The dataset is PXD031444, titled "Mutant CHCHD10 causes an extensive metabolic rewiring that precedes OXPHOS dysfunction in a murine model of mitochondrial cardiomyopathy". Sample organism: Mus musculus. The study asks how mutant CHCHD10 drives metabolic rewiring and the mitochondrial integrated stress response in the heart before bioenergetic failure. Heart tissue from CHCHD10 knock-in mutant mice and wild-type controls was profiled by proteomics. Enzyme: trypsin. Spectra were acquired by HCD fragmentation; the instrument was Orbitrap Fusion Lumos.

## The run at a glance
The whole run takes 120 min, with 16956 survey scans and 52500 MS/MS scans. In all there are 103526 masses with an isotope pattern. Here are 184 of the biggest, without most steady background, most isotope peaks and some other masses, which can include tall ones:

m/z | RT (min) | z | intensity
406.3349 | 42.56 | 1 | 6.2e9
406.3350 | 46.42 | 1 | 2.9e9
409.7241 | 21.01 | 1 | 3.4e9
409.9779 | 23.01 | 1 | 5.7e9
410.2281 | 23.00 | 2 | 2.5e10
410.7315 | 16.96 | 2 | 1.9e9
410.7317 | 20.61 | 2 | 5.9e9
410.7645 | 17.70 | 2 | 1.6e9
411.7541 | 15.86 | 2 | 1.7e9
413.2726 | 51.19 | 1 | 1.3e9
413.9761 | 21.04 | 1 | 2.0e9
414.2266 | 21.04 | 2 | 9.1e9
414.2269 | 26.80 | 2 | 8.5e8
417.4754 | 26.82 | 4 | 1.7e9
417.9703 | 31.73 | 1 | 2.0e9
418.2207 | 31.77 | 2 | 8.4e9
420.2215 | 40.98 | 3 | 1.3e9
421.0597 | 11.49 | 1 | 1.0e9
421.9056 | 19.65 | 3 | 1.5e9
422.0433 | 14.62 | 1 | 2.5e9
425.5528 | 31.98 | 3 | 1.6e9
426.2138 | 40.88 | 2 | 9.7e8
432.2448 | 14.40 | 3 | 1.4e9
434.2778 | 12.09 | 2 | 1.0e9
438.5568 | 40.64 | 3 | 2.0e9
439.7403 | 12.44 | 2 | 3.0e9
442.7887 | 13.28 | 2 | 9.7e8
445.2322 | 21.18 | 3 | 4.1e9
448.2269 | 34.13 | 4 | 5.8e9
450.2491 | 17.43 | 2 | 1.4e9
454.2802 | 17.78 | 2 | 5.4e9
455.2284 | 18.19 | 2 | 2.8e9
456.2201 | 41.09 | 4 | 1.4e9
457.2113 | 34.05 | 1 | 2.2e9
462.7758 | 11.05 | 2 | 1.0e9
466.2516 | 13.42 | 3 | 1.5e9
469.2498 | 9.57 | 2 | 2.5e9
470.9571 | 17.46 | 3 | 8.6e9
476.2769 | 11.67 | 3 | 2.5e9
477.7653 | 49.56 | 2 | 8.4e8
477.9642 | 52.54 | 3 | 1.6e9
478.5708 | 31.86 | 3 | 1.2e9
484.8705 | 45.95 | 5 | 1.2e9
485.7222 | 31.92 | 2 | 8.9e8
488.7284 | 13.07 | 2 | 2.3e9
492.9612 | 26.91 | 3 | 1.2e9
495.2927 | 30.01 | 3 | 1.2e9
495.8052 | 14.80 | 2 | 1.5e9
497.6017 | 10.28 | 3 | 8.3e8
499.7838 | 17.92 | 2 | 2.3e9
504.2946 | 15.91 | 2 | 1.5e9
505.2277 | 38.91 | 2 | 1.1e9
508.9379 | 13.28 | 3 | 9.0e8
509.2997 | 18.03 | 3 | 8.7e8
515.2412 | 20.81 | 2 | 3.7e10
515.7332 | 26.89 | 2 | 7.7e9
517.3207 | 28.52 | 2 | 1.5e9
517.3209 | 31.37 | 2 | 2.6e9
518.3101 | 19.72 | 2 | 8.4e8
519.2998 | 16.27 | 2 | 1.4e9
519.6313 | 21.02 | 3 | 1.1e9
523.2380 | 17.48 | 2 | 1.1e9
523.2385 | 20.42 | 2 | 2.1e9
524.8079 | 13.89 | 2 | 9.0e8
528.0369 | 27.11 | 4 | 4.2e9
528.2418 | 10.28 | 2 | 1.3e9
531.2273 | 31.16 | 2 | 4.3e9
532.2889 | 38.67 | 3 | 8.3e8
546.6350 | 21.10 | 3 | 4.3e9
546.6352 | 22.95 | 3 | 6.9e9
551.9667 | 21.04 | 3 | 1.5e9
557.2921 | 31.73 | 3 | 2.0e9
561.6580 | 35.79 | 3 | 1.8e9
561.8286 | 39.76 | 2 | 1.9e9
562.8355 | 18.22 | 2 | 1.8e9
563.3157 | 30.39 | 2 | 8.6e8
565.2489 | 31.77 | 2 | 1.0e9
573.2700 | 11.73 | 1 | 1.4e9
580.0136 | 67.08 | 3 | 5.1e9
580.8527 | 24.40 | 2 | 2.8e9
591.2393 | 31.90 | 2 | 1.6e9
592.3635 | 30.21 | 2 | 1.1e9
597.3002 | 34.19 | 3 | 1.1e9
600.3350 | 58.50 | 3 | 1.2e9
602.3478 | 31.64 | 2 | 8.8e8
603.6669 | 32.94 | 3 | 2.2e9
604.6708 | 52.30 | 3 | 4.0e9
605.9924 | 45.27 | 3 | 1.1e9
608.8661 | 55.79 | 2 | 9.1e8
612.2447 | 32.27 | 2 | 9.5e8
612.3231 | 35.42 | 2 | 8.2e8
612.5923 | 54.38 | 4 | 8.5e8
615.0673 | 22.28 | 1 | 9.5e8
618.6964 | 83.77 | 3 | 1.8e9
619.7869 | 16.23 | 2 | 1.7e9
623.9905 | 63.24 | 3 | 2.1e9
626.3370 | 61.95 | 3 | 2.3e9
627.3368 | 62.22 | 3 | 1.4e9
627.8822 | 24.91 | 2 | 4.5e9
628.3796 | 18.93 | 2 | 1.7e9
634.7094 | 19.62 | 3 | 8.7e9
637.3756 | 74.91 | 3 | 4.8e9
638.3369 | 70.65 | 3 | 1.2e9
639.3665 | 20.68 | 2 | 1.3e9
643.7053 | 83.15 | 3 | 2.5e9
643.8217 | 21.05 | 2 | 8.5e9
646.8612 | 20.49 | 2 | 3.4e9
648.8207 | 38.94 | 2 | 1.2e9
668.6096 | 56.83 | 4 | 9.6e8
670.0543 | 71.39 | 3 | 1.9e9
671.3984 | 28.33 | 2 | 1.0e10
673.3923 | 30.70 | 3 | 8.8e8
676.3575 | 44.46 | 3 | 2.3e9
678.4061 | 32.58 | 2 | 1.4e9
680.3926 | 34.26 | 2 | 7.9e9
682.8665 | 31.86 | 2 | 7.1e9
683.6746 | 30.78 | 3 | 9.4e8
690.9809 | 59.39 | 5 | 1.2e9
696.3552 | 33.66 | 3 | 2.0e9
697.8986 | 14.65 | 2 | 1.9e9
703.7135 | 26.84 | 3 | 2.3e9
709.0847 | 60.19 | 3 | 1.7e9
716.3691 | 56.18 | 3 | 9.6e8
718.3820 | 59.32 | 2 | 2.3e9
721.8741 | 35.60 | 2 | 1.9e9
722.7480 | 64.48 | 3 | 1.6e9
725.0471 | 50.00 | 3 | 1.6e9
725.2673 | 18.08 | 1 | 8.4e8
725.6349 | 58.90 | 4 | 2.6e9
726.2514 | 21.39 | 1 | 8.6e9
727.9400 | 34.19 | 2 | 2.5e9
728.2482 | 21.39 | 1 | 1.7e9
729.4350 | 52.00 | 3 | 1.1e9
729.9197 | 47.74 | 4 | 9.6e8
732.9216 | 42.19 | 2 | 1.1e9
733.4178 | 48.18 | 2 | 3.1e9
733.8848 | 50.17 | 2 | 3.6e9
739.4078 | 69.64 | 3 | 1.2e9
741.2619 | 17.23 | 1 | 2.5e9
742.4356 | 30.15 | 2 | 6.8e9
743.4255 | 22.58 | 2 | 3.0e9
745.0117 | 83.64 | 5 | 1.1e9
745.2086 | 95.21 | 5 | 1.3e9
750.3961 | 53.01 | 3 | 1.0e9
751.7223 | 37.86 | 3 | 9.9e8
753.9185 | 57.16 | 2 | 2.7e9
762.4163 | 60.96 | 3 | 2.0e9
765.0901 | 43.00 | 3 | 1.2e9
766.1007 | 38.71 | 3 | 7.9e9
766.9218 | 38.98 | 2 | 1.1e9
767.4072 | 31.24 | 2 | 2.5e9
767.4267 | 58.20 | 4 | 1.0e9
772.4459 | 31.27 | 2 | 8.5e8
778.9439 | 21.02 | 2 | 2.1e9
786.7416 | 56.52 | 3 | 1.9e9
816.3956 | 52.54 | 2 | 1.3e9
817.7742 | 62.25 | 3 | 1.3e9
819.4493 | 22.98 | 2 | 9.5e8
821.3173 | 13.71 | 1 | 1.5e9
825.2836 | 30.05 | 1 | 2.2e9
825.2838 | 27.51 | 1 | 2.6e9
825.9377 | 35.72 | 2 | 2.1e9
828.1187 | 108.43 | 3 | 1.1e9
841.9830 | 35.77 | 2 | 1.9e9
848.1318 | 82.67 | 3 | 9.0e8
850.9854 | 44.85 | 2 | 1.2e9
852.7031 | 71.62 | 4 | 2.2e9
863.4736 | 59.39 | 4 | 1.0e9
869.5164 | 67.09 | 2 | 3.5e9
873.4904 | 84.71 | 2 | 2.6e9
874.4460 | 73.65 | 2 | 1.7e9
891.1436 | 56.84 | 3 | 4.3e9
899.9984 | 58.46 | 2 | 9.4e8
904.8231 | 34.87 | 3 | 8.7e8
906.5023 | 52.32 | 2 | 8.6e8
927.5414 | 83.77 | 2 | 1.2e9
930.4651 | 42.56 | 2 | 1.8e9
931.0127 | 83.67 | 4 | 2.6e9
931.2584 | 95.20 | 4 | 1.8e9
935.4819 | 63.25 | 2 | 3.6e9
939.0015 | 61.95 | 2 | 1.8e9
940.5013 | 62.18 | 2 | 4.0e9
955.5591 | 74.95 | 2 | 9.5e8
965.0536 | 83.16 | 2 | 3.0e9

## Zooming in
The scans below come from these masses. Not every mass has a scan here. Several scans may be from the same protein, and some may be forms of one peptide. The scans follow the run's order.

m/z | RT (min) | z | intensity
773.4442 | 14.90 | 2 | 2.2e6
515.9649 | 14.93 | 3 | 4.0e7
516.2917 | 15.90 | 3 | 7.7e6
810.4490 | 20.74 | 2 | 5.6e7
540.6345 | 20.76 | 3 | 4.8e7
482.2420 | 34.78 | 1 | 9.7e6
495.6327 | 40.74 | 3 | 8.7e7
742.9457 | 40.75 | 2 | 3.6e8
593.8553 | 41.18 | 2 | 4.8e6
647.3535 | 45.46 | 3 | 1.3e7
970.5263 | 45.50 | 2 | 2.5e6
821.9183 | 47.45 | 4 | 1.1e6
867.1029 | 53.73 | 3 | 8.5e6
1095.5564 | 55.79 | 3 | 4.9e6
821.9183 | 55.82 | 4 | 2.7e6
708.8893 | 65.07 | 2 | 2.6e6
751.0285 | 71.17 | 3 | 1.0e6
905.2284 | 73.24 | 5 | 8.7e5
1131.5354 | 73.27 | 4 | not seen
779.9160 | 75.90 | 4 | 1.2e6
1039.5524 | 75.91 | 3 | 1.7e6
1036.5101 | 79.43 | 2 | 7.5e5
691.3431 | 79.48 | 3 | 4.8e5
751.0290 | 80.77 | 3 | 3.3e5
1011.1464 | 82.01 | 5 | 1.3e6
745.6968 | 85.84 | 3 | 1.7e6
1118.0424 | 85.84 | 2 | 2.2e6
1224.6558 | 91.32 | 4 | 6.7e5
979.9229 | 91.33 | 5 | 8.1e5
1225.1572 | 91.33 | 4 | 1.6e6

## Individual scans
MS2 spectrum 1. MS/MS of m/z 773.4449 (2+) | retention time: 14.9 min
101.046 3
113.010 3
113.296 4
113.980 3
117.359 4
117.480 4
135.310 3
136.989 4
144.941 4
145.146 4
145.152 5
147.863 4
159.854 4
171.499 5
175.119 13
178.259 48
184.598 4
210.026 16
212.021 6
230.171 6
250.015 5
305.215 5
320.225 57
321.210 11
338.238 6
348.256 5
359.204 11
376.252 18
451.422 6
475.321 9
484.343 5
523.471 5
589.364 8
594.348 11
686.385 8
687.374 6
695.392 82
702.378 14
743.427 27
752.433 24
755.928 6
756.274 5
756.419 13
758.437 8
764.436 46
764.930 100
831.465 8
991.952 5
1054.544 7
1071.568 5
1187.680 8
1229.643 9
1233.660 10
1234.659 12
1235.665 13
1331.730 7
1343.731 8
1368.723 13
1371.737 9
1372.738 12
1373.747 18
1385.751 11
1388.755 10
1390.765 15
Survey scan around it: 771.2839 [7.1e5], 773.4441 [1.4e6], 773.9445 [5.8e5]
Peak labels:
mz,ion
175.119,y1
359.204,y3
1071.568,y10
376.252,b1
475.321,b2
589.364,b3
831.465,b6
1187.680,b9
594.348,b9++
686.385,b11++
1054.544,y10-NH3
348.256,a1
764.436,parent-H2O++
764.930,parent-NH3++
305.215,whole tag
Rank 1: [TMTpro]-AVNNAGISRPSR
Match confidence: 0.98
Source protein: Myomesin 2 (Myom2, Q14BI5)

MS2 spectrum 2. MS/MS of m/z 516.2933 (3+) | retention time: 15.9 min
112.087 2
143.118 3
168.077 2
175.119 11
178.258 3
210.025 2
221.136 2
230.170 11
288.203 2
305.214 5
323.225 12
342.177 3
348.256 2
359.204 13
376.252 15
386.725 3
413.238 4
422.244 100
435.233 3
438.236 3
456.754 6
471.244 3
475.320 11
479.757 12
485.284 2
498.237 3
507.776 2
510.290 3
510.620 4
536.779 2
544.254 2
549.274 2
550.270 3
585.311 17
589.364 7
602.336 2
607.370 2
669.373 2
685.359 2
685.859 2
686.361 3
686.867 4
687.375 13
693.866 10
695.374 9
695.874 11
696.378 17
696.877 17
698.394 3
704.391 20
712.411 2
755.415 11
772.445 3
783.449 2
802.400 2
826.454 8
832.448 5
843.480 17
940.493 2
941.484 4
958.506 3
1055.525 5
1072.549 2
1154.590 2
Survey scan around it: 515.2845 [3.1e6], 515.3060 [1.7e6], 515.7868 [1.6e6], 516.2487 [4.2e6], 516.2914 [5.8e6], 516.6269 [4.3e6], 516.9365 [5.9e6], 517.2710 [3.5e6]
Compared with scan 1, the neutral mass is about 0.98 Da heavier. Recurring here: scan 1's b1, b2, b3, y1 and y3. Moved by the same mass: scan 1's b6 to 832.448, y10 to 1072.549.
Peak labels:
mz,ion
175.119,y1
359.204,y3
602.336,y5
772.445,y7
386.725,y7++
843.480,y8
422.244,y8++
958.506,y9
479.757,y9++
1072.549,y10
536.779,y10++
376.252,b1
475.320,b2
589.364,b3
704.391,b4
832.448,b6
342.177,y3-NH3
585.311,y5-NH3
698.394,y6-NH3
755.415,y7-NH3
826.454,y8-NH3
413.238,y8-H2O++
940.493,y9-H2O
941.484,y9-NH3
471.244,y9-NH3++
1055.525,y10-NH3
1154.590,y11-NH3
348.256,a1
510.290,parent-H2O+++
510.620,parent-NH3+++
112.087,imm. R-NH3
305.214,whole tag
Rank 1: [TMTpro]-AVNN[Deamidated]AGISRPSR
Match confidence: 0.99
Source protein: Myomesin 2 (Myom2, Q14BI5)

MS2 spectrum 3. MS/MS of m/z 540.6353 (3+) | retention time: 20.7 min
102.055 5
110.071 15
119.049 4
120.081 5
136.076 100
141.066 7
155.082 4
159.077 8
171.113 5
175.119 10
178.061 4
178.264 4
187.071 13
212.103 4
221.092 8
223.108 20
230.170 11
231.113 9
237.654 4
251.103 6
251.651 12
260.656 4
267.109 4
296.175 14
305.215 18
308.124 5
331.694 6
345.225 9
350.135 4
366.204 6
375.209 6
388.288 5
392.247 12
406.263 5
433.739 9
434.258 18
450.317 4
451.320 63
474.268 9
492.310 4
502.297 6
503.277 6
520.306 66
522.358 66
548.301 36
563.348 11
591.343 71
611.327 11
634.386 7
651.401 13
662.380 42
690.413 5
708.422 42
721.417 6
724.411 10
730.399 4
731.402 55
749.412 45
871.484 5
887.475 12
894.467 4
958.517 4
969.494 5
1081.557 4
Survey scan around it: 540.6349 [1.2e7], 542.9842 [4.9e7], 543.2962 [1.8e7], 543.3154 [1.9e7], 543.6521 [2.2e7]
Peak labels:
mz,ion
451.320,y1
522.358,y2
651.401,y3
708.422,y4
871.484,y5
958.517,y6
392.247,b1
520.306,b2
591.343,b3
662.380,b4
749.412,b5
969.494,b7
690.413,y4-H2O
502.297,b2-H2O
503.277,b2-NH3
731.402,b5-H2O
894.467,b6-H2O
492.310,a2
563.348,a3
634.386,a4
721.417,a5
141.066,int(AS-H2O)
159.077,int(AS)
187.071,int(GE)
221.092,int(YG)
223.108,int(SY-CO)
251.103,int(SY)
308.124,int(SYG)
350.135,int(YGE)
102.055,imm. E
136.076,imm. Y
305.215,whole tag
Rank 1: [TMTpro]-SQAASYGEAK[TMTpro]
Match confidence: 0.99
Source protein: Myomesin 2 (Myom2, Q14BI5)

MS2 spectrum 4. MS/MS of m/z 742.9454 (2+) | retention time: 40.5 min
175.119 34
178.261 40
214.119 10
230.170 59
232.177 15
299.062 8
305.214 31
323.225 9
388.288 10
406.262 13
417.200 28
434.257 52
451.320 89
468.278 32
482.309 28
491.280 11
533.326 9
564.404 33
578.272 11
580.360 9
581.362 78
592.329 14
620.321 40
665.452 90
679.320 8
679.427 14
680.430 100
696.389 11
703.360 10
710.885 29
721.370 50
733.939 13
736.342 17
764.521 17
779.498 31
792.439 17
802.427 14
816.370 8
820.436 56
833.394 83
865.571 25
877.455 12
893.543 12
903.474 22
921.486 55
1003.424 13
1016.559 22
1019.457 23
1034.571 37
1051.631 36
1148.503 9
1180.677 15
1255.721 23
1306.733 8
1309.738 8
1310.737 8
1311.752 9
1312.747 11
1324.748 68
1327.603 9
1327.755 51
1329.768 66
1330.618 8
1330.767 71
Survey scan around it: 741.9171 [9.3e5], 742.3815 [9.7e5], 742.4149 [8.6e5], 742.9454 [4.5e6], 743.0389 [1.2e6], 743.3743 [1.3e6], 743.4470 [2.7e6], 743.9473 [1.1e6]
Peak labels:
mz,ion
451.320,y1
564.404,y2
665.452,y3
764.521,y4
865.571,y5
1051.631,y7
434.257,b1
491.280,b2
620.321,b3
721.370,b4
820.436,b5
921.486,b6
1034.571,b7
703.360,b4-H2O
802.427,b5-H2O
903.474,b6-H2O
1016.559,b7-H2O
406.262,a1
592.329,a3
792.439,a5
733.939,parent-H2O++
305.214,whole tag
Rank 1: [TMTpro]-EGETVTLK[TMTpro]
Match confidence: 0.99
Source protein: Myomesin 2 (Myom2, Q14BI5)

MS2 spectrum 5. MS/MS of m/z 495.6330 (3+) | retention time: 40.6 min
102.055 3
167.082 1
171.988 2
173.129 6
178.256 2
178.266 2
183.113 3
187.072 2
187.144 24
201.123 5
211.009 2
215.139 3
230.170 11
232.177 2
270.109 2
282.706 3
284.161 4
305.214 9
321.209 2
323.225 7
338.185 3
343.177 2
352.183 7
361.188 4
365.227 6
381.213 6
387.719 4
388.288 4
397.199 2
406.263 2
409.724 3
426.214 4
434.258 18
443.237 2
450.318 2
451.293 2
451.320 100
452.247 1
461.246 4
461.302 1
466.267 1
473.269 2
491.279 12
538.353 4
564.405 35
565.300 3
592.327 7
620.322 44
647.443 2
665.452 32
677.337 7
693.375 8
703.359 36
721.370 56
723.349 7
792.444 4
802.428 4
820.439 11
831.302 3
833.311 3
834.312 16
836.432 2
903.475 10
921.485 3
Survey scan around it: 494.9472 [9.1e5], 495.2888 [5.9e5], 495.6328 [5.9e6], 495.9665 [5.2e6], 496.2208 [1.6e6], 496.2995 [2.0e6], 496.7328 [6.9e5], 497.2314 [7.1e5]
The same neutral mass as scan 4, in a different charge state and at about the same time. Shared peaks include that scan's b2, b3, b4, b5, b6, y1, y2 and y3.
Peak labels:
mz,ion
451.320,y1
564.405,y2
282.706,y2++
665.452,y3
434.258,b1
491.279,b2
620.322,b3
721.370,b4
820.439,b5
921.485,b6
647.443,y3-H2O
473.269,b2-H2O
703.359,b4-H2O
802.428,b5-H2O
903.475,b6-H2O
406.263,a1
592.327,a3
693.375,a4
792.444,a5
173.129,int(TV-CO)
183.113,int(TV-H2O)
187.072,int(GE)
187.144,int(TL-CO)
201.123,int(TV)
215.139,int(TL)
102.055,imm. E
305.214,whole tag
Rank 1: [TMTpro]-EGETVTLK[TMTpro]
Match confidence: 0.99
Source protein: Myomesin 2 (Myom2, Q14BI5)

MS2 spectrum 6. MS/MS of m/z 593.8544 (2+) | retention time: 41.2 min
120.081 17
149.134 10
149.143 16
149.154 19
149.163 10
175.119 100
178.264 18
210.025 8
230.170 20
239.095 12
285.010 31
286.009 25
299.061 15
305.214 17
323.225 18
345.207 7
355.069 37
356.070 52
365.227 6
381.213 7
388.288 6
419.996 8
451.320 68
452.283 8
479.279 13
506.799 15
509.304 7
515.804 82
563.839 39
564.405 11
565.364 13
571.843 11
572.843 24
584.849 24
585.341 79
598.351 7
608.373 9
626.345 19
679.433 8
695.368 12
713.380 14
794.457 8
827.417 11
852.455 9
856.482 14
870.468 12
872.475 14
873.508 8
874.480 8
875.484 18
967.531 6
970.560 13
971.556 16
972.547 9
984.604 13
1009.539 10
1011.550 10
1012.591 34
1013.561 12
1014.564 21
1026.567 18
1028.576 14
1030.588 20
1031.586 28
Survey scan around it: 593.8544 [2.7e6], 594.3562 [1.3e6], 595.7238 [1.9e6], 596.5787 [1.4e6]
Peak labels:
mz,ion
175.119,y1
452.283,b1
509.304,b2
608.373,b3
856.482,b5
1012.591,b6
506.799,b6++
584.849,parent-H2O++
585.341,parent-NH3++
120.081,imm. F
305.214,whole tag
Rank 1: [TMTpro]-FGVTFRR
Match confidence: 0.90
Source protein: Myomesin 2 (Myom2, Q14BI5)

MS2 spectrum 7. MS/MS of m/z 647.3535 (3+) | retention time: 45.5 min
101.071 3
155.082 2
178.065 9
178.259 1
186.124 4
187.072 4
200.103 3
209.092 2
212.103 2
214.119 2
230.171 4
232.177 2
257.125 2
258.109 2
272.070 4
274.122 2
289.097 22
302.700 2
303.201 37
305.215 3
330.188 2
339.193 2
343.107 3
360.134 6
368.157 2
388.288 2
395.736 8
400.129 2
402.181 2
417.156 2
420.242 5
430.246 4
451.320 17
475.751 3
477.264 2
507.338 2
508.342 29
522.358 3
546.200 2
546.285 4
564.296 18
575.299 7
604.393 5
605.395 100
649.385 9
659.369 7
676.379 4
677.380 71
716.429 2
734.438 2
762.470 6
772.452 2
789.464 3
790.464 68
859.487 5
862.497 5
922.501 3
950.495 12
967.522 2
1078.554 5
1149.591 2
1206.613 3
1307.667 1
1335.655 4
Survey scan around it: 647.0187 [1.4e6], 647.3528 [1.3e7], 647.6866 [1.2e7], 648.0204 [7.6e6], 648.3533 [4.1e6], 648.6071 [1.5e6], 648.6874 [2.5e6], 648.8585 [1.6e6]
Peak labels:
mz,ion
451.320,y1
508.342,y2
605.395,y3
303.201,y3++
734.438,y4
862.497,y6
420.242,b1
477.264,b2
564.296,b3
677.380,b4
790.464,b5
950.495,b6
1078.554,b7
1149.591,b8
1206.613,b9
1335.655,b10
716.429,y4-H2O
546.285,b3-H2O
659.369,b4-H2O
772.452,b5-H2O
649.385,a4
762.470,a5
922.501,a6
1307.667,a10
155.082,int(PG)
187.072,int(GE)
200.103,int(QA)
257.125,int(QAG)
258.109,int(AGE)
274.122,int(IC[Carbamidomethyl])
289.097,int(C[Carbamidomethyl]Q)
360.134,int(C[Carbamidomethyl]QA)
402.181,int(IC[Carbamidomethyl]Q)
417.156,int(C[Carbamidomethyl]QAG)
101.071,imm. Q
305.215,whole tag
Rank 1: [TMTpro]-DGSLIC[Carbamidomethyl]QAGEPGK[TMTpro]
Match confidence: 0.99
Source protein: Myomesin 2 (Myom2, Q14BI5)

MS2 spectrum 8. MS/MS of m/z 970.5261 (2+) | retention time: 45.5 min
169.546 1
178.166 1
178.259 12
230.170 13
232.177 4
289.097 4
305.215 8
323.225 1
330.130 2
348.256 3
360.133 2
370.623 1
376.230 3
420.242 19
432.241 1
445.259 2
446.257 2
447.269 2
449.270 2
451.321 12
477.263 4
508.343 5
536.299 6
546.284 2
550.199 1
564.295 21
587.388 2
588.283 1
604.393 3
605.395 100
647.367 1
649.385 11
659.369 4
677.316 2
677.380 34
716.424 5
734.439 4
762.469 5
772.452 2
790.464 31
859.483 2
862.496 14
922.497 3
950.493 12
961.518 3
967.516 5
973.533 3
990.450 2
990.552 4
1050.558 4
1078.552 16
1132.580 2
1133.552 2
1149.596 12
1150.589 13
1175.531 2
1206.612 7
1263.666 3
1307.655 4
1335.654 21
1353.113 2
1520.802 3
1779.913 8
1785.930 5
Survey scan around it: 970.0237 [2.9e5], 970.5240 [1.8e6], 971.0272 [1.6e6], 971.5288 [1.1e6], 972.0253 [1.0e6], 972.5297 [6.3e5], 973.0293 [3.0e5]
The same neutral mass as scan 7, in a different charge state and at about the same time. Recurring here: scan 7's b8, b9, b10, y1, y2, y3, y4 and y6.
Peak labels:
mz,ion
451.321,y1
508.343,y2
605.395,y3
734.439,y4
862.496,y6
990.552,y7
1150.589,y8
1263.666,y9
1520.802,y12
420.242,b1
477.263,b2
564.295,b3
677.380,b4
790.464,b5
950.493,b6
1078.552,b7
1149.596,b8
1206.612,b9
1335.654,b10
587.388,y3-H2O
716.424,y4-H2O
973.533,y7-NH3
1133.552,y8-NH3
546.284,b3-H2O
659.369,b4-H2O
772.452,b5-H2O
449.270,a2
536.299,a3
649.385,a4
762.469,a5
922.497,a6
1050.558,a7
1307.655,a10
961.518,parent-H2O++
289.097,int(C[Carbamidomethyl]Q)
360.133,int(C[Carbamidomethyl]QA)
305.215,whole tag
Rank 1: [TMTpro]-DGSLIC[Carbamidomethyl]QAGEPGK[TMTpro]
Match confidence: 0.99
Source protein: Myomesin 2 (Myom2, Q14BI5)

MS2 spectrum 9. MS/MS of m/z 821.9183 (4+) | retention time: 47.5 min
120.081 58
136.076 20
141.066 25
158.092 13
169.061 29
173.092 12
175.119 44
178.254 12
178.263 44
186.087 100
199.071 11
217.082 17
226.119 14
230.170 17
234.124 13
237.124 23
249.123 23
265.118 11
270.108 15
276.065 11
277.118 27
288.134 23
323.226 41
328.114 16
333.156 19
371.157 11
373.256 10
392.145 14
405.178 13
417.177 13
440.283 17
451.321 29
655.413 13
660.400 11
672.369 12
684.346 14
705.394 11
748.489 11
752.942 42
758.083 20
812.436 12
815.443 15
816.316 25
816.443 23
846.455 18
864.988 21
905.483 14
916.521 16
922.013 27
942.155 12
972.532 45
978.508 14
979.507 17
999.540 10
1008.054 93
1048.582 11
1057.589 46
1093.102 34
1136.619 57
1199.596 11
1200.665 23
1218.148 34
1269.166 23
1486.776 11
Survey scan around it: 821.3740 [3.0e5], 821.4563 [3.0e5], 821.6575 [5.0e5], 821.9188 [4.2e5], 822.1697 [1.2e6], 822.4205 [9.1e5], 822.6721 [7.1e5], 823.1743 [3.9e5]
Peak labels:
mz,ion
175.119,y1
373.256,y3
916.521,y9
1200.665,y12
905.483,y18++
158.092,y1-NH3
120.081,imm. F
136.076,imm. Y
Rank 1: [TMTpro]-ANFEDTATYSAVATNSHGQVSTNAAVVVR
Match confidence: 0.60
Other candidates: other (0.40)
Source protein: Myomesin 2 (Myom2, Q14BI5), if the peptide is right

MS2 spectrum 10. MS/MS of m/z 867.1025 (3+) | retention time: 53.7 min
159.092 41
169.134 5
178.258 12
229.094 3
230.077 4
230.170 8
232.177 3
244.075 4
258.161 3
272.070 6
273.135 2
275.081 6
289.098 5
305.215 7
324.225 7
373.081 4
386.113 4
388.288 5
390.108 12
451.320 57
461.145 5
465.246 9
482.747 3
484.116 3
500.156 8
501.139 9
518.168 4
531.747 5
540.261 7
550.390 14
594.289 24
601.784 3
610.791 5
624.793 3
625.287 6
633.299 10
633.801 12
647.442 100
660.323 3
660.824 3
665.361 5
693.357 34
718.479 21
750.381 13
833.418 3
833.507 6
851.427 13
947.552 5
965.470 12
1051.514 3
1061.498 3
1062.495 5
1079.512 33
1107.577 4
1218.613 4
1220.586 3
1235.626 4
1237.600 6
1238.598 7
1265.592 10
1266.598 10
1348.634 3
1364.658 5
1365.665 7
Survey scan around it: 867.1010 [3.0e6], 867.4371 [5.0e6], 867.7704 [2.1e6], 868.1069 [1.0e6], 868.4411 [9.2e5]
Peak labels:
mz,ion
451.320,y1
550.390,y2
647.442,y3
324.225,y3++
718.479,y4
833.507,y5
947.552,y6
1107.577,y7
465.246,b1
594.289,b2
693.357,b3
750.381,b4
851.427,b5
965.470,b6
1079.512,b7
1265.592,b8
1364.658,b9
1218.613,y8-NH3
833.418,b5-H2O
1061.498,b7-H2O
1062.495,b7-NH3
665.361,a3
1051.514,a7
1237.600,a8
229.094,int(NN)
230.077,int(ND)
275.081,int(C[Carbamidomethyl]N)
289.098,int(QC[Carbamidomethyl])
390.108,int(C[Carbamidomethyl]ND)
461.145,int(C[Carbamidomethyl]NDA)
518.168,int(QC[Carbamidomethyl]ND)
159.092,imm. W
305.215,whole tag
1238.598,a8 isotope
1266.598,b8 isotope
1365.665,b9 isotope
Rank 1: [TMTpro]-C[Carbamidomethyl]EVGTNNWVQC[Carbamidomethyl]NDAPVK[TMTpro]
Match confidence: 0.99
Source protein: Myomesin 2 (Myom2, Q14BI5)

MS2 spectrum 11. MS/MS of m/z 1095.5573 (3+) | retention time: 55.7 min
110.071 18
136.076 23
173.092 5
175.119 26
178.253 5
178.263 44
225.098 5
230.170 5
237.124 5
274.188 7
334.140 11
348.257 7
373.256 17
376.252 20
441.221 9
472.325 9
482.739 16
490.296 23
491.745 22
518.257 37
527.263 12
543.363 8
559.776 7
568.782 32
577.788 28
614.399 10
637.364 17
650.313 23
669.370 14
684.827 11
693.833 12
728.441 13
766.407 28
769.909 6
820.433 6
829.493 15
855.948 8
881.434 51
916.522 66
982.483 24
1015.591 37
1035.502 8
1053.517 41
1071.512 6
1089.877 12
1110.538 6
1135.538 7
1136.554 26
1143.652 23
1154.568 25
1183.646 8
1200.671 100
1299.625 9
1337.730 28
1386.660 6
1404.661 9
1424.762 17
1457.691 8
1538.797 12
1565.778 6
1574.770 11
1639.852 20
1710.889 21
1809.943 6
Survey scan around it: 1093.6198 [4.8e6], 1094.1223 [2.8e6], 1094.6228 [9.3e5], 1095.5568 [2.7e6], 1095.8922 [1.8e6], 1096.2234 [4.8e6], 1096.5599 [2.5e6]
Peak labels:
mz,ion
175.119,y1
274.188,y2
373.256,y3
472.325,y4
543.363,y5
614.399,y6
728.441,y7
829.493,y8
916.522,y9
1015.591,y10
1143.652,y11
1200.671,y12
1337.730,y13
669.370,y13++
1424.762,y14
1538.797,y15
769.909,y15++
1639.852,y16
820.433,y16++
1710.889,y17
855.948,y17++
376.252,b1
490.296,b2
637.364,b3
766.407,b4
881.434,b5
982.483,b6
1053.517,b7
1154.568,b8
1404.661,b10
1574.770,b12
1071.512,b18++
1135.538,b19++
1183.646,y12-NH3
1035.502,b7-H2O
1136.554,b8-H2O
1299.625,b9-H2O
1386.660,b10-H2O
1457.691,b11-H2O
348.257,a1
1089.877,parent-NH3+++
173.092,int(TA)
225.098,int(SH)
110.071,imm. H
136.076,imm. Y
Rank 1: [TMTpro]-ANFEDTATYSAVATNSHGQVSTNAAVVVR
Match confidence: 0.99
Source protein: Myomesin 2 (Myom2, Q14BI5)

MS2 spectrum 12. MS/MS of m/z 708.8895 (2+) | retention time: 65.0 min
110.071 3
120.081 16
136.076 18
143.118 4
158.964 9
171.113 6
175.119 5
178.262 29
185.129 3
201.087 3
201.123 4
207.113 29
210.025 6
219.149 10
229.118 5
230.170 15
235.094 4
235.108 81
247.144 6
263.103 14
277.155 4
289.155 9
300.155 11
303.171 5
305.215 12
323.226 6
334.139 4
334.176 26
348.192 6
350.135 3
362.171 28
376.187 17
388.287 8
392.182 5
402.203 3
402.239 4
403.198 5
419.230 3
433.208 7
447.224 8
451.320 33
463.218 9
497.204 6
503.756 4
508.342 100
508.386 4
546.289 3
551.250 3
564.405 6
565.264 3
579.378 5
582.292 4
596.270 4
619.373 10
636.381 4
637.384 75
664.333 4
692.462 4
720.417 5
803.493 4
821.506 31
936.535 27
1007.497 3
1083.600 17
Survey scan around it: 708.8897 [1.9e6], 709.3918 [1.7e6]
Peak labels:
mz,ion
451.320,y1
508.342,y2
637.384,y3
821.506,y5
936.535,y6
1083.600,y7
235.108,b2
334.176,b3
596.270,b5
619.373,y3-H2O
803.493,y5-H2O
207.113,a2
143.118,int(AV-CO)
171.113,int(AV)
185.129,int(LA)
201.087,int(AE)
201.123,int(DL-CO)
219.149,int(VF-CO)
229.118,int(DL)
247.144,int(VF)
263.103,int(FD)
300.155,int(DLA)
362.171,int(VFD)
376.187,int(FDL)
433.208,int(AVFD)
447.224,int(FDLA)
120.081,imm. F
136.076,imm. Y
305.215,whole tag
Rank 1: YAVFDLAEGK[TMTpro]
Match confidence: 0.99
Source protein: Myomesin 2 (Myom2, Q14BI5)

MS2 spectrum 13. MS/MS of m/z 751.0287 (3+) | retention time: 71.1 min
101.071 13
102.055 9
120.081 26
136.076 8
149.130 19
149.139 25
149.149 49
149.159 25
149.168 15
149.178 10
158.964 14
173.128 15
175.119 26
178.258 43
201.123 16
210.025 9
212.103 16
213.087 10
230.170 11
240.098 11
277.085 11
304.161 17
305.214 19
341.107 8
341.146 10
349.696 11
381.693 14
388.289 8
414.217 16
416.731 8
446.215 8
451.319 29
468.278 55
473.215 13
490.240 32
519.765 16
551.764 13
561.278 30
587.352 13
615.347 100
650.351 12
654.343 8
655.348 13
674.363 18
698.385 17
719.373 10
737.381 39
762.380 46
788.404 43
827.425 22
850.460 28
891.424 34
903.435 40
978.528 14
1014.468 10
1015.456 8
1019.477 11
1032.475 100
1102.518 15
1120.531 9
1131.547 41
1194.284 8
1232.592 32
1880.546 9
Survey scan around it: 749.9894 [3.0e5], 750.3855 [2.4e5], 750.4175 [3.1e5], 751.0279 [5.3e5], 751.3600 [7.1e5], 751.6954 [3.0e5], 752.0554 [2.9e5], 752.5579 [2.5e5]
Peak labels:
mz,ion
175.119,y1
304.161,y2
490.240,y3
561.278,y4
674.363,y5
788.404,y6
903.435,y7
1032.475,y8
1131.547,y9
1232.592,y10
468.278,b1
615.347,b2
762.380,b3
891.424,b4
1019.477,b5
1120.531,b6
473.215,y3-NH3
1014.468,y8-H2O
1015.456,y8-NH3
698.385,b3-CH4SO
827.425,b4-CH4SO
1102.518,b6-H2O
587.352,a2
173.128,int(TV-CO)
201.123,int(TV)
277.085,int(M[Oxidation]E)
101.071,imm. Q
102.055,imm. E
120.081,imm. F
136.076,imm. Y
305.214,whole tag
Rank 1: [TMTpro]-YFM[Oxidation]EQTVEDNLAWER
Match confidence: 0.99
Source protein: Myomesin 2 (Myom2, Q14BI5)

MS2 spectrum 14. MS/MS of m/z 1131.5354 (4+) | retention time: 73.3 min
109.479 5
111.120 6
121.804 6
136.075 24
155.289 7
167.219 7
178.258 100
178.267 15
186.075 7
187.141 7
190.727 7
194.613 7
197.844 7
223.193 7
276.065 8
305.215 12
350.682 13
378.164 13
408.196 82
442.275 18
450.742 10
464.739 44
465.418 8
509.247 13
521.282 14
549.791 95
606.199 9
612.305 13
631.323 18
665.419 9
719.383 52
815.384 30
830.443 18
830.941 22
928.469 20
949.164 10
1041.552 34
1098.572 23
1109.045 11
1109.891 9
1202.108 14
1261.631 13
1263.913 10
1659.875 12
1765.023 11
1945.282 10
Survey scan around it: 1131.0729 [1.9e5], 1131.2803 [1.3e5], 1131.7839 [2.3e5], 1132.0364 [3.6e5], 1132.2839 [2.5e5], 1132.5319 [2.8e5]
Peak labels:
mz,ion
509.247,y4
719.383,y6
1659.875,y11
830.443,y11++
442.275,b1
350.682,b3++
815.384,b4
408.196,b4++
928.469,b5
464.739,b5++
1041.552,b6
521.282,b6++
1098.572,b7
549.791,b7++
1261.631,b8
631.323,b8++
276.065,int(DC[Carbamidomethyl])
378.164,int(YVD)
136.075,imm. Y
305.215,whole tag
830.941,y11++ isotope
Rank 1: [TMTpro]-HEEDLLGYYVDC[Carbamidomethyl]C[Carbamidomethyl]VAGTNM[Oxidation]WEPC[Carbamidomethyl]NHK[TMTpro]PIGYNR selected as M+1
Match confidence: 0.55
Other candidates: [TMTpro]-HEEDLLGYYVDC[Carbamidomethyl]C[Carbamidomethyl]VAGTNMW[Oxidation]EPC[Carbamidomethyl]NHK[TMTpro]PIGYNR selected as M+1 (0.30)
Too few site-determining ions to place the modification firmly.
Source protein: Myomesin 2 (Myom2, Q14BI5)

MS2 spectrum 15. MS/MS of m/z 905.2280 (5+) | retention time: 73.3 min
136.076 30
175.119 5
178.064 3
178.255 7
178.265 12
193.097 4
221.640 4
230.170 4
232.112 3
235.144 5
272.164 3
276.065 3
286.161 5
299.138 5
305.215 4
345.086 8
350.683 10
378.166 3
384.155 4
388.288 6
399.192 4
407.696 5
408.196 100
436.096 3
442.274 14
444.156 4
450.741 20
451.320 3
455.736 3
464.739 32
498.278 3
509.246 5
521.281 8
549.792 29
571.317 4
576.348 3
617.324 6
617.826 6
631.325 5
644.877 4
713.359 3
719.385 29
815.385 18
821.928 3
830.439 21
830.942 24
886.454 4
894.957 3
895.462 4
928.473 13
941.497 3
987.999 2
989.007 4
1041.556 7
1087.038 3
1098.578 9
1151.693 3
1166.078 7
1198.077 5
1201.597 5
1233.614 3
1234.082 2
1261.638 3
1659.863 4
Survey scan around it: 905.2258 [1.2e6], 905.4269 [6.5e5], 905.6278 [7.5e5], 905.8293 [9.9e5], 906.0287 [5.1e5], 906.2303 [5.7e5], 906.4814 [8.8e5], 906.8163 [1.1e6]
Peak labels:
mz,ion
175.119,y1
509.246,y4
719.385,y6
1151.693,y7
576.348,y7++
644.877,y8++
1659.863,y11
830.439,y11++
894.957,y12++
987.999,y13++
442.274,b1
221.640,b1++
571.317,b2
286.161,b2++
350.683,b3++
815.385,b4
408.196,b4++
928.473,b5
464.739,b5++
1041.556,b6
521.281,b6++
1098.578,b7
549.792,b7++
1261.638,b8
631.325,b8++
821.928,y11-NH3++
886.454,y12-NH3++
399.192,b4-H2O++
455.736,b5-H2O++
276.065,int(DC[Carbamidomethyl])
378.166,int(YVD)
384.155,int(GYY)
436.096,int(DC[Carbamidomethyl]C[Carbamidomethyl])
941.497,int(PC[Carbamidomethyl]NHK[TMTpro])
136.076,imm. Y
305.215,whole tag
830.942,y11++ isotope
895.462,y12++ isotope
Rank 1: [TMTpro]-HEEDLLGYYVDC[Carbamidomethyl]C[Carbamidomethyl]VAGTNM[Oxidation]WEPC[Carbamidomethyl]NHK[TMTpro]PIGYNR
Match confidence: 0.99
Source protein: Myomesin 2 (Myom2, Q14BI5)

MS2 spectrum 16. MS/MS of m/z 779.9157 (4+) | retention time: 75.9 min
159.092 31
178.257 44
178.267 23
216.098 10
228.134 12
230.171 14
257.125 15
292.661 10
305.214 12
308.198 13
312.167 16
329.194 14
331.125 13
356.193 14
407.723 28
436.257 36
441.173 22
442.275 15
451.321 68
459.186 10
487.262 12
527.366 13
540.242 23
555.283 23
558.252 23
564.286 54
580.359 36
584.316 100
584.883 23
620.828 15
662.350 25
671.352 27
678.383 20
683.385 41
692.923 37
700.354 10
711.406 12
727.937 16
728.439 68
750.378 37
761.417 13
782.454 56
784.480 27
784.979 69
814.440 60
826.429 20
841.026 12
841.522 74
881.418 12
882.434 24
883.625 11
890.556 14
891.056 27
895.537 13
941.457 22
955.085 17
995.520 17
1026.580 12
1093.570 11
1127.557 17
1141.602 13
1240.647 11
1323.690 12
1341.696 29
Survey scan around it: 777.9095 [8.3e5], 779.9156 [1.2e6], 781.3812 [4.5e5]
Peak labels:
mz,ion
329.194,y3
487.262,y5
584.316,y6
292.661,y6++
683.385,y7
782.454,y8
895.537,y9
1026.580,y10
1141.602,y11
442.275,b1
814.440,b5
407.723,b5++
1127.557,b8
564.286,b8++
1240.647,b9
620.828,b9++
1341.696,b10
671.352,b10++
312.167,y3-NH3
555.283,b8-H2O++
1323.690,b10-H2O
662.350,b10-H2O++
308.198,int(PPI)
436.257,int(PPIQ)
305.214,whole tag
Rank 1: [TMTpro]-HGLSDPSEITPPIQAQDMIVVPSAPGR
Match confidence: 0.99
Source protein: Myomesin 2 (Myom2, Q14BI5)

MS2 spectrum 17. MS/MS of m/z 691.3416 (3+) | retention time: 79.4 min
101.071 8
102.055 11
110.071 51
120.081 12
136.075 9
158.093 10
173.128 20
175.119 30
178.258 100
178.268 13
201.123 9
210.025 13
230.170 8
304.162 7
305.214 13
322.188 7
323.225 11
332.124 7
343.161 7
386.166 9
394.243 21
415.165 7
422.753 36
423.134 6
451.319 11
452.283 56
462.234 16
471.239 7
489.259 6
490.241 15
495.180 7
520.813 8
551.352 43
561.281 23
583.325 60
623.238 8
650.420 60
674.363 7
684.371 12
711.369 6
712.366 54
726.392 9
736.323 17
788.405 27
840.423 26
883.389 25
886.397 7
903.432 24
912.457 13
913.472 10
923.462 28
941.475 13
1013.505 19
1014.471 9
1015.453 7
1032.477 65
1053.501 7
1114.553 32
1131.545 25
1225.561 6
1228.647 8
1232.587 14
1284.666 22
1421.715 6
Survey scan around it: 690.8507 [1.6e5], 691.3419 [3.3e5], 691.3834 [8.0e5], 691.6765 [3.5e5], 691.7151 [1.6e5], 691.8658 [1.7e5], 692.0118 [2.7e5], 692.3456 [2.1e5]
Compared with scan 13, the neutral mass is about 179.06 Da lighter. Shared peaks include scan 13's y3, y4, y5, y6, y7, y8, y9 and y10. Moved by the same mass: that scan's b3 to 583.325 (b2 here), b4 to 712.366 (b3 here), b5 to 840.423 (b4 here), b6 to 941.475 (b5 here).
Peak labels:
mz,ion
175.119,y1
304.162,y2
490.241,y3
561.281,y4
674.363,y5
788.405,y6
903.432,y7
1032.477,y8
1131.545,y9
1232.587,y10
452.283,b1
583.325,b2
712.366,b3
840.423,b4
941.475,b5
158.093,y1-NH3
1014.471,y8-H2O
1015.453,y8-NH3
923.462,b5-H2O
684.371,a3
913.472,a5
173.128,int(TV-CO)
201.123,int(TV)
343.161,int(DNL)
101.071,imm. Q
102.055,imm. E
120.081,imm. F
305.214,whole tag
Rank 1: [TMTpro]-FMEQTVEDNLAWER
Match confidence: 0.99
Source protein: Myomesin 2 (Myom2, Q14BI5)

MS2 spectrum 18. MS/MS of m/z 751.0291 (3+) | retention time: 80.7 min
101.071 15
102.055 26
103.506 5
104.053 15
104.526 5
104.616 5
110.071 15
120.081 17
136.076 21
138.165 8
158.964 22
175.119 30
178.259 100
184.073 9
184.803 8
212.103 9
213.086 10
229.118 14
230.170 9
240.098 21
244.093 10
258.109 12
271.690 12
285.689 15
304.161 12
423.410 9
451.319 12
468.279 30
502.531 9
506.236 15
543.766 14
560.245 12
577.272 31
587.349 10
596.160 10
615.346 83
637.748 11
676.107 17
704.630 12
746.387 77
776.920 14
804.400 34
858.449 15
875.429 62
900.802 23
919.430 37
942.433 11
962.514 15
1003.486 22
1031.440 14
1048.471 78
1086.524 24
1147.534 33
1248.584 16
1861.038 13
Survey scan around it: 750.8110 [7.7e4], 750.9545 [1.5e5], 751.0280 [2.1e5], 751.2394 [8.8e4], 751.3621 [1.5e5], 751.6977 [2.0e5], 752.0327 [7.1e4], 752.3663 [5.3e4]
Same precursor as scan 13, but 10 min later. A modification may sit on another residue here, which would move the fragments between the two sites. The peaks in common include that scan's b1, b2, y1 and y2.
Peak labels:
mz,ion
175.119,y1
304.161,y2
506.236,y3
577.272,y4
804.400,y6
919.430,y7
1048.471,y8
1147.534,y9
1248.584,y10
468.279,b1
615.346,b2
746.387,b3
875.429,b4
1003.486,b5
560.245,y4-NH3
1031.440,y8-NH3
1086.524,b6-H2O
587.349,a2
229.118,int(VE)
240.098,int(EQ-H2O)
258.109,int(EQ)
101.071,imm. Q
102.055,imm. E
104.053,imm. M
120.081,imm. F
136.076,imm. Y
Rank 1: [TMTpro]-YFMEQTVEDNLAW[Oxidation]ER
Match confidence: 0.90
Source protein: Myomesin 2 (Myom2, Q14BI5)

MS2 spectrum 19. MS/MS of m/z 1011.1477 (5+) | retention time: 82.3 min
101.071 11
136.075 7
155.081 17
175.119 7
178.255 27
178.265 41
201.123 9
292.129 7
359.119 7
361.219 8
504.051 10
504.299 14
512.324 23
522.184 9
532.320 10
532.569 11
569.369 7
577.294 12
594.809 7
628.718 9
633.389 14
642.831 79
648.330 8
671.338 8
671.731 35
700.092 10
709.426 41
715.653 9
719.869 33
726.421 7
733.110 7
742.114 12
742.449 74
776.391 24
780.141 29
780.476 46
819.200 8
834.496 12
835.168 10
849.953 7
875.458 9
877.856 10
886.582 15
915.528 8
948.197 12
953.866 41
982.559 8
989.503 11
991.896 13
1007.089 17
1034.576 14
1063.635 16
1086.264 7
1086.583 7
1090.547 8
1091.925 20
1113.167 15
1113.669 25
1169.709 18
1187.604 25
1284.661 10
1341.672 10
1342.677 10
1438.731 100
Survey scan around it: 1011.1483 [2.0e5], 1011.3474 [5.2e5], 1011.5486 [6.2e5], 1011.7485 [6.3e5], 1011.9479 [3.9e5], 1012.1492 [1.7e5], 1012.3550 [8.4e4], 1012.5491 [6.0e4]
Peak labels:
mz,ion
175.119,y1
361.219,y3
577.294,y5
648.330,y6
776.391,y7
875.458,y8
989.503,y9
1090.547,y10
1187.604,y11
1284.661,y12
642.831,y12++
1341.672,y13
671.338,y13++
1438.731,y14
719.869,y14++
886.582,b5
512.324,b6++
633.389,b8++
726.421,b10++
628.718,b11+++
1007.089,b12++
671.731,b12+++
1063.635,b13++
709.426,b13+++
1113.167,b14++
742.449,b14+++
1169.709,b15++
780.141,b15+++
834.496,b16+++
915.528,b18+++
953.866,b19+++
1034.576,b21+++
1091.925,b23+++
155.081,int(PG)
292.129,int(YQ)
359.119,int(QDD)
522.184,int(YQDD)
101.071,imm. Q
136.075,imm. Y
780.476,b15+++ isotope
1113.669,b14++ isotope
1342.677,y13 isotope
Rank 1: [TMTpro]-RLQAIHLEGEK[TMTpro]EIVIYQDDLEGDVQIPGPPTNVQASEVSR
Match confidence: 0.99
Source protein: Myomesin 2 (Myom2, Q14BI5)

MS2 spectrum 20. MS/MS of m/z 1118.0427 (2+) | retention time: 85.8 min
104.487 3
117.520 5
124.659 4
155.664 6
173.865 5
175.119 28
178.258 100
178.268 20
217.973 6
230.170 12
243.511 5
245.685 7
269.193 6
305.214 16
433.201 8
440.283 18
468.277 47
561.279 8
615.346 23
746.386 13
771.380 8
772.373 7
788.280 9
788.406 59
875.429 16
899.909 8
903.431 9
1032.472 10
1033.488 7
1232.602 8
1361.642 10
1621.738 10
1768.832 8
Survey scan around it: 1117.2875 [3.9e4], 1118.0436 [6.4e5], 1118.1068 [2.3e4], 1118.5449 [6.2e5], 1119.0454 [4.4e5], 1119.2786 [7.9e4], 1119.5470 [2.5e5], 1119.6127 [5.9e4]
Relative to scan 13, this peptide measures about 15.99 Da lighter. The peaks in common include that scan's b1, b2, y1, y4, y6, y7, y8 and y10. Moved by the same mass: scan 13's b3 to 746.386, b4 to 875.429.
Peak labels:
mz,ion
175.119,y1
561.279,y4
788.406,y6
903.431,y7
1032.472,y8
1232.602,y10
468.277,b1
615.346,b2
746.386,b3
875.429,b4
771.380,y6-NH3
440.283,a1
305.214,whole tag
Rank 1: [TMTpro]-YFMEQTVEDNLAWER
Match confidence: 0.99
Source protein: Myomesin 2 (Myom2, Q14BI5)

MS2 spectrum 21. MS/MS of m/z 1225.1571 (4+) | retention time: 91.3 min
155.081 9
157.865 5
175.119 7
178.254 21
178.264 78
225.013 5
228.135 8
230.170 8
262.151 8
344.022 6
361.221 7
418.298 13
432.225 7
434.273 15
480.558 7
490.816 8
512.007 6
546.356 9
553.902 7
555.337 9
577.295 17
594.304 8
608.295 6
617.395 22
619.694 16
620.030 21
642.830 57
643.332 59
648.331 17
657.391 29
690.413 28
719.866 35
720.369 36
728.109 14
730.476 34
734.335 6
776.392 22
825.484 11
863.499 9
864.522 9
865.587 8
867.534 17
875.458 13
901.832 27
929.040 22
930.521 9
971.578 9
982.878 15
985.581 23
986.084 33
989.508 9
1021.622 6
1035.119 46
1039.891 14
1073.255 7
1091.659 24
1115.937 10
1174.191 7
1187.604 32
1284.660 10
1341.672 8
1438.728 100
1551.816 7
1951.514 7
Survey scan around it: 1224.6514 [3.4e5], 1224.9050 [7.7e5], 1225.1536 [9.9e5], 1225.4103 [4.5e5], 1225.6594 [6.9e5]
Peak labels:
mz,ion
175.119,y1
262.151,y2
361.221,y3
577.295,y5
648.331,y6
776.392,y7
875.458,y8
989.508,y9
1187.604,y11
594.304,y11++
1284.660,y12
642.830,y12++
1341.672,y13
1438.728,y14
719.866,y14++
1551.816,y15
418.298,b1
546.356,b2
617.395,b3
730.476,b4
867.534,b5
434.273,b5++
490.816,b6++
555.337,b7++
864.522,b10++
929.040,b11++
619.694,b11+++
985.581,b12++
657.391,b12+++
1035.119,b13++
690.413,b13+++
1091.659,b14++
728.109,b14+++
863.499,b17+++
901.832,b18+++
1039.891,b22+++
155.081,int(PG)
228.135,int(VQ)
620.030,b11+++ isotope
643.332,y12++ isotope
720.369,y14++ isotope
986.084,b12++ isotope
Rank 1: [TMTpro]-LQAIHLEGEK[TMTpro]EIVIYQDDLEGDVQIPGPPTNVQASEVSR selected as M+2
Match confidence: 0.95
Source protein: Myomesin 2 (Myom2, Q14BI5)

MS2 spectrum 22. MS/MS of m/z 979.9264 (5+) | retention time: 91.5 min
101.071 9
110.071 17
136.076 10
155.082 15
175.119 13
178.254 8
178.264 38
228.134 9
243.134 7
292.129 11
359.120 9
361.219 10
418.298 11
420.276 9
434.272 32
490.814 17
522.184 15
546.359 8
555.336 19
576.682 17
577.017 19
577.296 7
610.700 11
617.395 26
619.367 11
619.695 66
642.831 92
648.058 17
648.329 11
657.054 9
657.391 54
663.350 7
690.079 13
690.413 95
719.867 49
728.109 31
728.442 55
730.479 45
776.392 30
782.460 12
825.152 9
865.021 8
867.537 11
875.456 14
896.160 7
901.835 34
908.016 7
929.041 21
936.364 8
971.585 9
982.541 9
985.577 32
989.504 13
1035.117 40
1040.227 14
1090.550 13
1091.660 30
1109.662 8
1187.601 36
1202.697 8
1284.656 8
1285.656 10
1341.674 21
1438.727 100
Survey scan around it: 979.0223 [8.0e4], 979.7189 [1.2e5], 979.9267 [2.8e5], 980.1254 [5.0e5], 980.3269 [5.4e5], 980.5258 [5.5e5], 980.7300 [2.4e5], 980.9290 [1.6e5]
Compared with scan 19, the neutral mass is about 156.11 Da lighter. Recurring here: that scan's y9, y10, y11, y12, y12++, y13, y14 and y14++. Moved by the same mass, divided by the ion's charge: scan 19's b5 to 730.479 (b4 here), b6++ to 434.272 (b5++ here), b8++ to 555.336 (b7++ here), b11+++ to 576.682 (b10+++ here), b12++ to 929.041 (b11++ here).
Peak labels:
mz,ion
175.119,y1
361.219,y3
577.296,y5
648.329,y6
776.392,y7
875.456,y8
989.504,y9
1090.550,y10
1187.601,y11
1284.656,y12
642.831,y12++
1341.674,y13
1438.727,y14
719.867,y14++
418.298,b1
546.359,b2
617.395,b3
730.479,b4
867.537,b5
434.272,b5++
490.814,b6++
1109.662,b7
555.336,b7++
576.682,b10+++
929.041,b11++
619.695,b11+++
985.577,b12++
657.391,b12+++
1035.117,b13++
690.413,b13+++
1091.660,b14++
728.109,b14+++
782.460,b15+++
825.152,b16+++
901.835,b18+++
982.541,b20+++
155.082,int(PG)
228.134,int(VQ)
243.134,int(LE)
292.129,int(YQ)
359.120,int(QDD)
522.184,int(YQDD)
101.071,imm. Q
110.071,imm. H
136.076,imm. Y
577.017,b10+++ isotope
728.442,b14+++ isotope
1285.656,y12 isotope
Rank 1: [TMTpro]-LQAIHLEGEK[TMTpro]EIVIYQDDLEGDVQIPGPPTNVQASEVSR
Match confidence: 0.99
Source protein: Myomesin 2 (Myom2, Q14BI5)

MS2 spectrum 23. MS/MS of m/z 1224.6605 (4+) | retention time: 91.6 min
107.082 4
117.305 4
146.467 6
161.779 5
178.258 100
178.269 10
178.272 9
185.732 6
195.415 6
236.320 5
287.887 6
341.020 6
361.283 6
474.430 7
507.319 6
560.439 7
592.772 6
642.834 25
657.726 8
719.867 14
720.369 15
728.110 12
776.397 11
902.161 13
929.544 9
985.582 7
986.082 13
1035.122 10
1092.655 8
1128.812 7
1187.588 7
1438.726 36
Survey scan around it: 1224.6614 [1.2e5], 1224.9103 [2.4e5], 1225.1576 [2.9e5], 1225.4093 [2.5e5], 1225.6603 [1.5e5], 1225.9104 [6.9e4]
The same neutral mass as scan 22, at another charge and at about the same time. The peaks in common include that scan's b12++, b13++, b14+++, y7, y11, y12++, y14 and y14++.
Peak labels:
mz,ion
776.397,y7
1187.588,y11
642.834,y12++
1438.726,y14
719.867,y14++
985.582,b12++
1035.122,b13++
728.110,b14+++
1092.655,b7-NH3
720.369,y14++ isotope
986.082,b12++ isotope
Rank 1: [TMTpro]-LQAIHLEGEK[TMTpro]EIVIYQDDLEGDVQIPGPPTNVQASEVSR
Match confidence: 0.60
Other candidates: other (0.40)
Source protein: Myomesin 2 (Myom2, Q14BI5), if the peptide is right

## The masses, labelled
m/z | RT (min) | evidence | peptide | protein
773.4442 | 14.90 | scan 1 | [TMTpro]-AVNNAGISRPSR | Myom2
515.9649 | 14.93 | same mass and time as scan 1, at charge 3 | [TMTpro]-AVNNAGISRPSR | Myom2
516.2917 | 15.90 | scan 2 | [TMTpro]-AVNN[Deamidated]AGISRPSR | Myom2
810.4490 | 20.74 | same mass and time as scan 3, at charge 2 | [TMTpro]-SQAASYGEAK[TMTpro] | Myom2
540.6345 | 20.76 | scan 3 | [TMTpro]-SQAASYGEAK[TMTpro] | Myom2
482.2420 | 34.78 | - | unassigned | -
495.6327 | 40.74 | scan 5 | [TMTpro]-EGETVTLK[TMTpro] | Myom2
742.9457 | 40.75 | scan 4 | [TMTpro]-EGETVTLK[TMTpro] | Myom2
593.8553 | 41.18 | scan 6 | [TMTpro]-FGVTFRR | Myom2
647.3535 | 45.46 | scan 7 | [TMTpro]-DGSLIC[Carbamidomethyl]QAGEPGK[TMTpro] | Myom2
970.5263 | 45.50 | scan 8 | [TMTpro]-DGSLIC[Carbamidomethyl]QAGEPGK[TMTpro] | Myom2
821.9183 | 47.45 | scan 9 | [TMTpro]-ANFEDTATYSAVATNSHGQVSTNAAVVVR (uncertain) | Myom2, if the peptide is right
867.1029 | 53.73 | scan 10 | [TMTpro]-C[Carbamidomethyl]EVGTNNWVQC[Carbamidomethyl]NDAPVK[TMTpro] | Myom2
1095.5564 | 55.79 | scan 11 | [TMTpro]-ANFEDTATYSAVATNSHGQVSTNAAVVVR | Myom2
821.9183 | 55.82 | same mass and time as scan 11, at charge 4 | [TMTpro]-ANFEDTATYSAVATNSHGQVSTNAAVVVR | Myom2
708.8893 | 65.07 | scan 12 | YAVFDLAEGK[TMTpro] | Myom2
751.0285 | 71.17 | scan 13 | [TMTpro]-YFM[Oxidation]EQTVEDNLAWER | Myom2
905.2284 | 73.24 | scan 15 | [TMTpro]-HEEDLLGYYVDC[Carbamidomethyl]C[Carbamidomethyl]VAGTNM[Oxidation]WEPC[Carbamidomethyl]NHK[TMTpro]PIGYNR | Myom2
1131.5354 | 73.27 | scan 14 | [TMTpro]-HEEDLLGYYVDC[Carbamidomethyl]C[Carbamidomethyl]VAGTNM[Oxidation]WEPC[Carbamidomethyl]NHK[TMTpro]PIGYNR selected as M+1 (site uncertain) | Myom2
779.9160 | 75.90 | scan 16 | [TMTpro]-HGLSDPSEITPPIQAQDMIVVPSAPGR | Myom2
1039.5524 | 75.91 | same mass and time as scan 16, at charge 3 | [TMTpro]-HGLSDPSEITPPIQAQDMIVVPSAPGR | Myom2
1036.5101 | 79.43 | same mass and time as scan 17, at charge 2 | [TMTpro]-FMEQTVEDNLAWER | Myom2
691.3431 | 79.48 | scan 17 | [TMTpro]-FMEQTVEDNLAWER | Myom2
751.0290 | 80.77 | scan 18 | [TMTpro]-YFMEQTVEDNLAW[Oxidation]ER | Myom2
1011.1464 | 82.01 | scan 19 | [TMTpro]-RLQAIHLEGEK[TMTpro]EIVIYQDDLEGDVQIPGPPTNVQASEVSR | Myom2
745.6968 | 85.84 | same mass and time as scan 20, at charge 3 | [TMTpro]-YFMEQTVEDNLAWER | Myom2
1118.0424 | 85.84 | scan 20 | [TMTpro]-YFMEQTVEDNLAWER | Myom2
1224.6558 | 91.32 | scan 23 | [TMTpro]-LQAIHLEGEK[TMTpro]EIVIYQDDLEGDVQIPGPPTNVQASEVSR (uncertain) | Myom2, if the peptide is right
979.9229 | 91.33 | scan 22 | [TMTpro]-LQAIHLEGEK[TMTpro]EIVIYQDDLEGDVQIPGPPTNVQASEVSR | Myom2
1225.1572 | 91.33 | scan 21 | [TMTpro]-LQAIHLEGEK[TMTpro]EIVIYQDDLEGDVQIPGPPTNVQASEVSR selected as M+2 | Myom2

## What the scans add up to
- Scans 1, 2, 3, 4, 5, 6, 7, 8, 10, 11, 12, 13, 14, 15, 16, 17, 18, 19, 20, 21 and 22: 14 peptides of Myomesin 2 (Myom2, Q14BI5). These scans cover residues 91-100, 129-143, 190-202, 219-247, 284-298, 422-438, 459-470, 485-524, 570-579, 591-617 and 637-668 of its 1463 residues. Scans 9 and 23 may belong here too.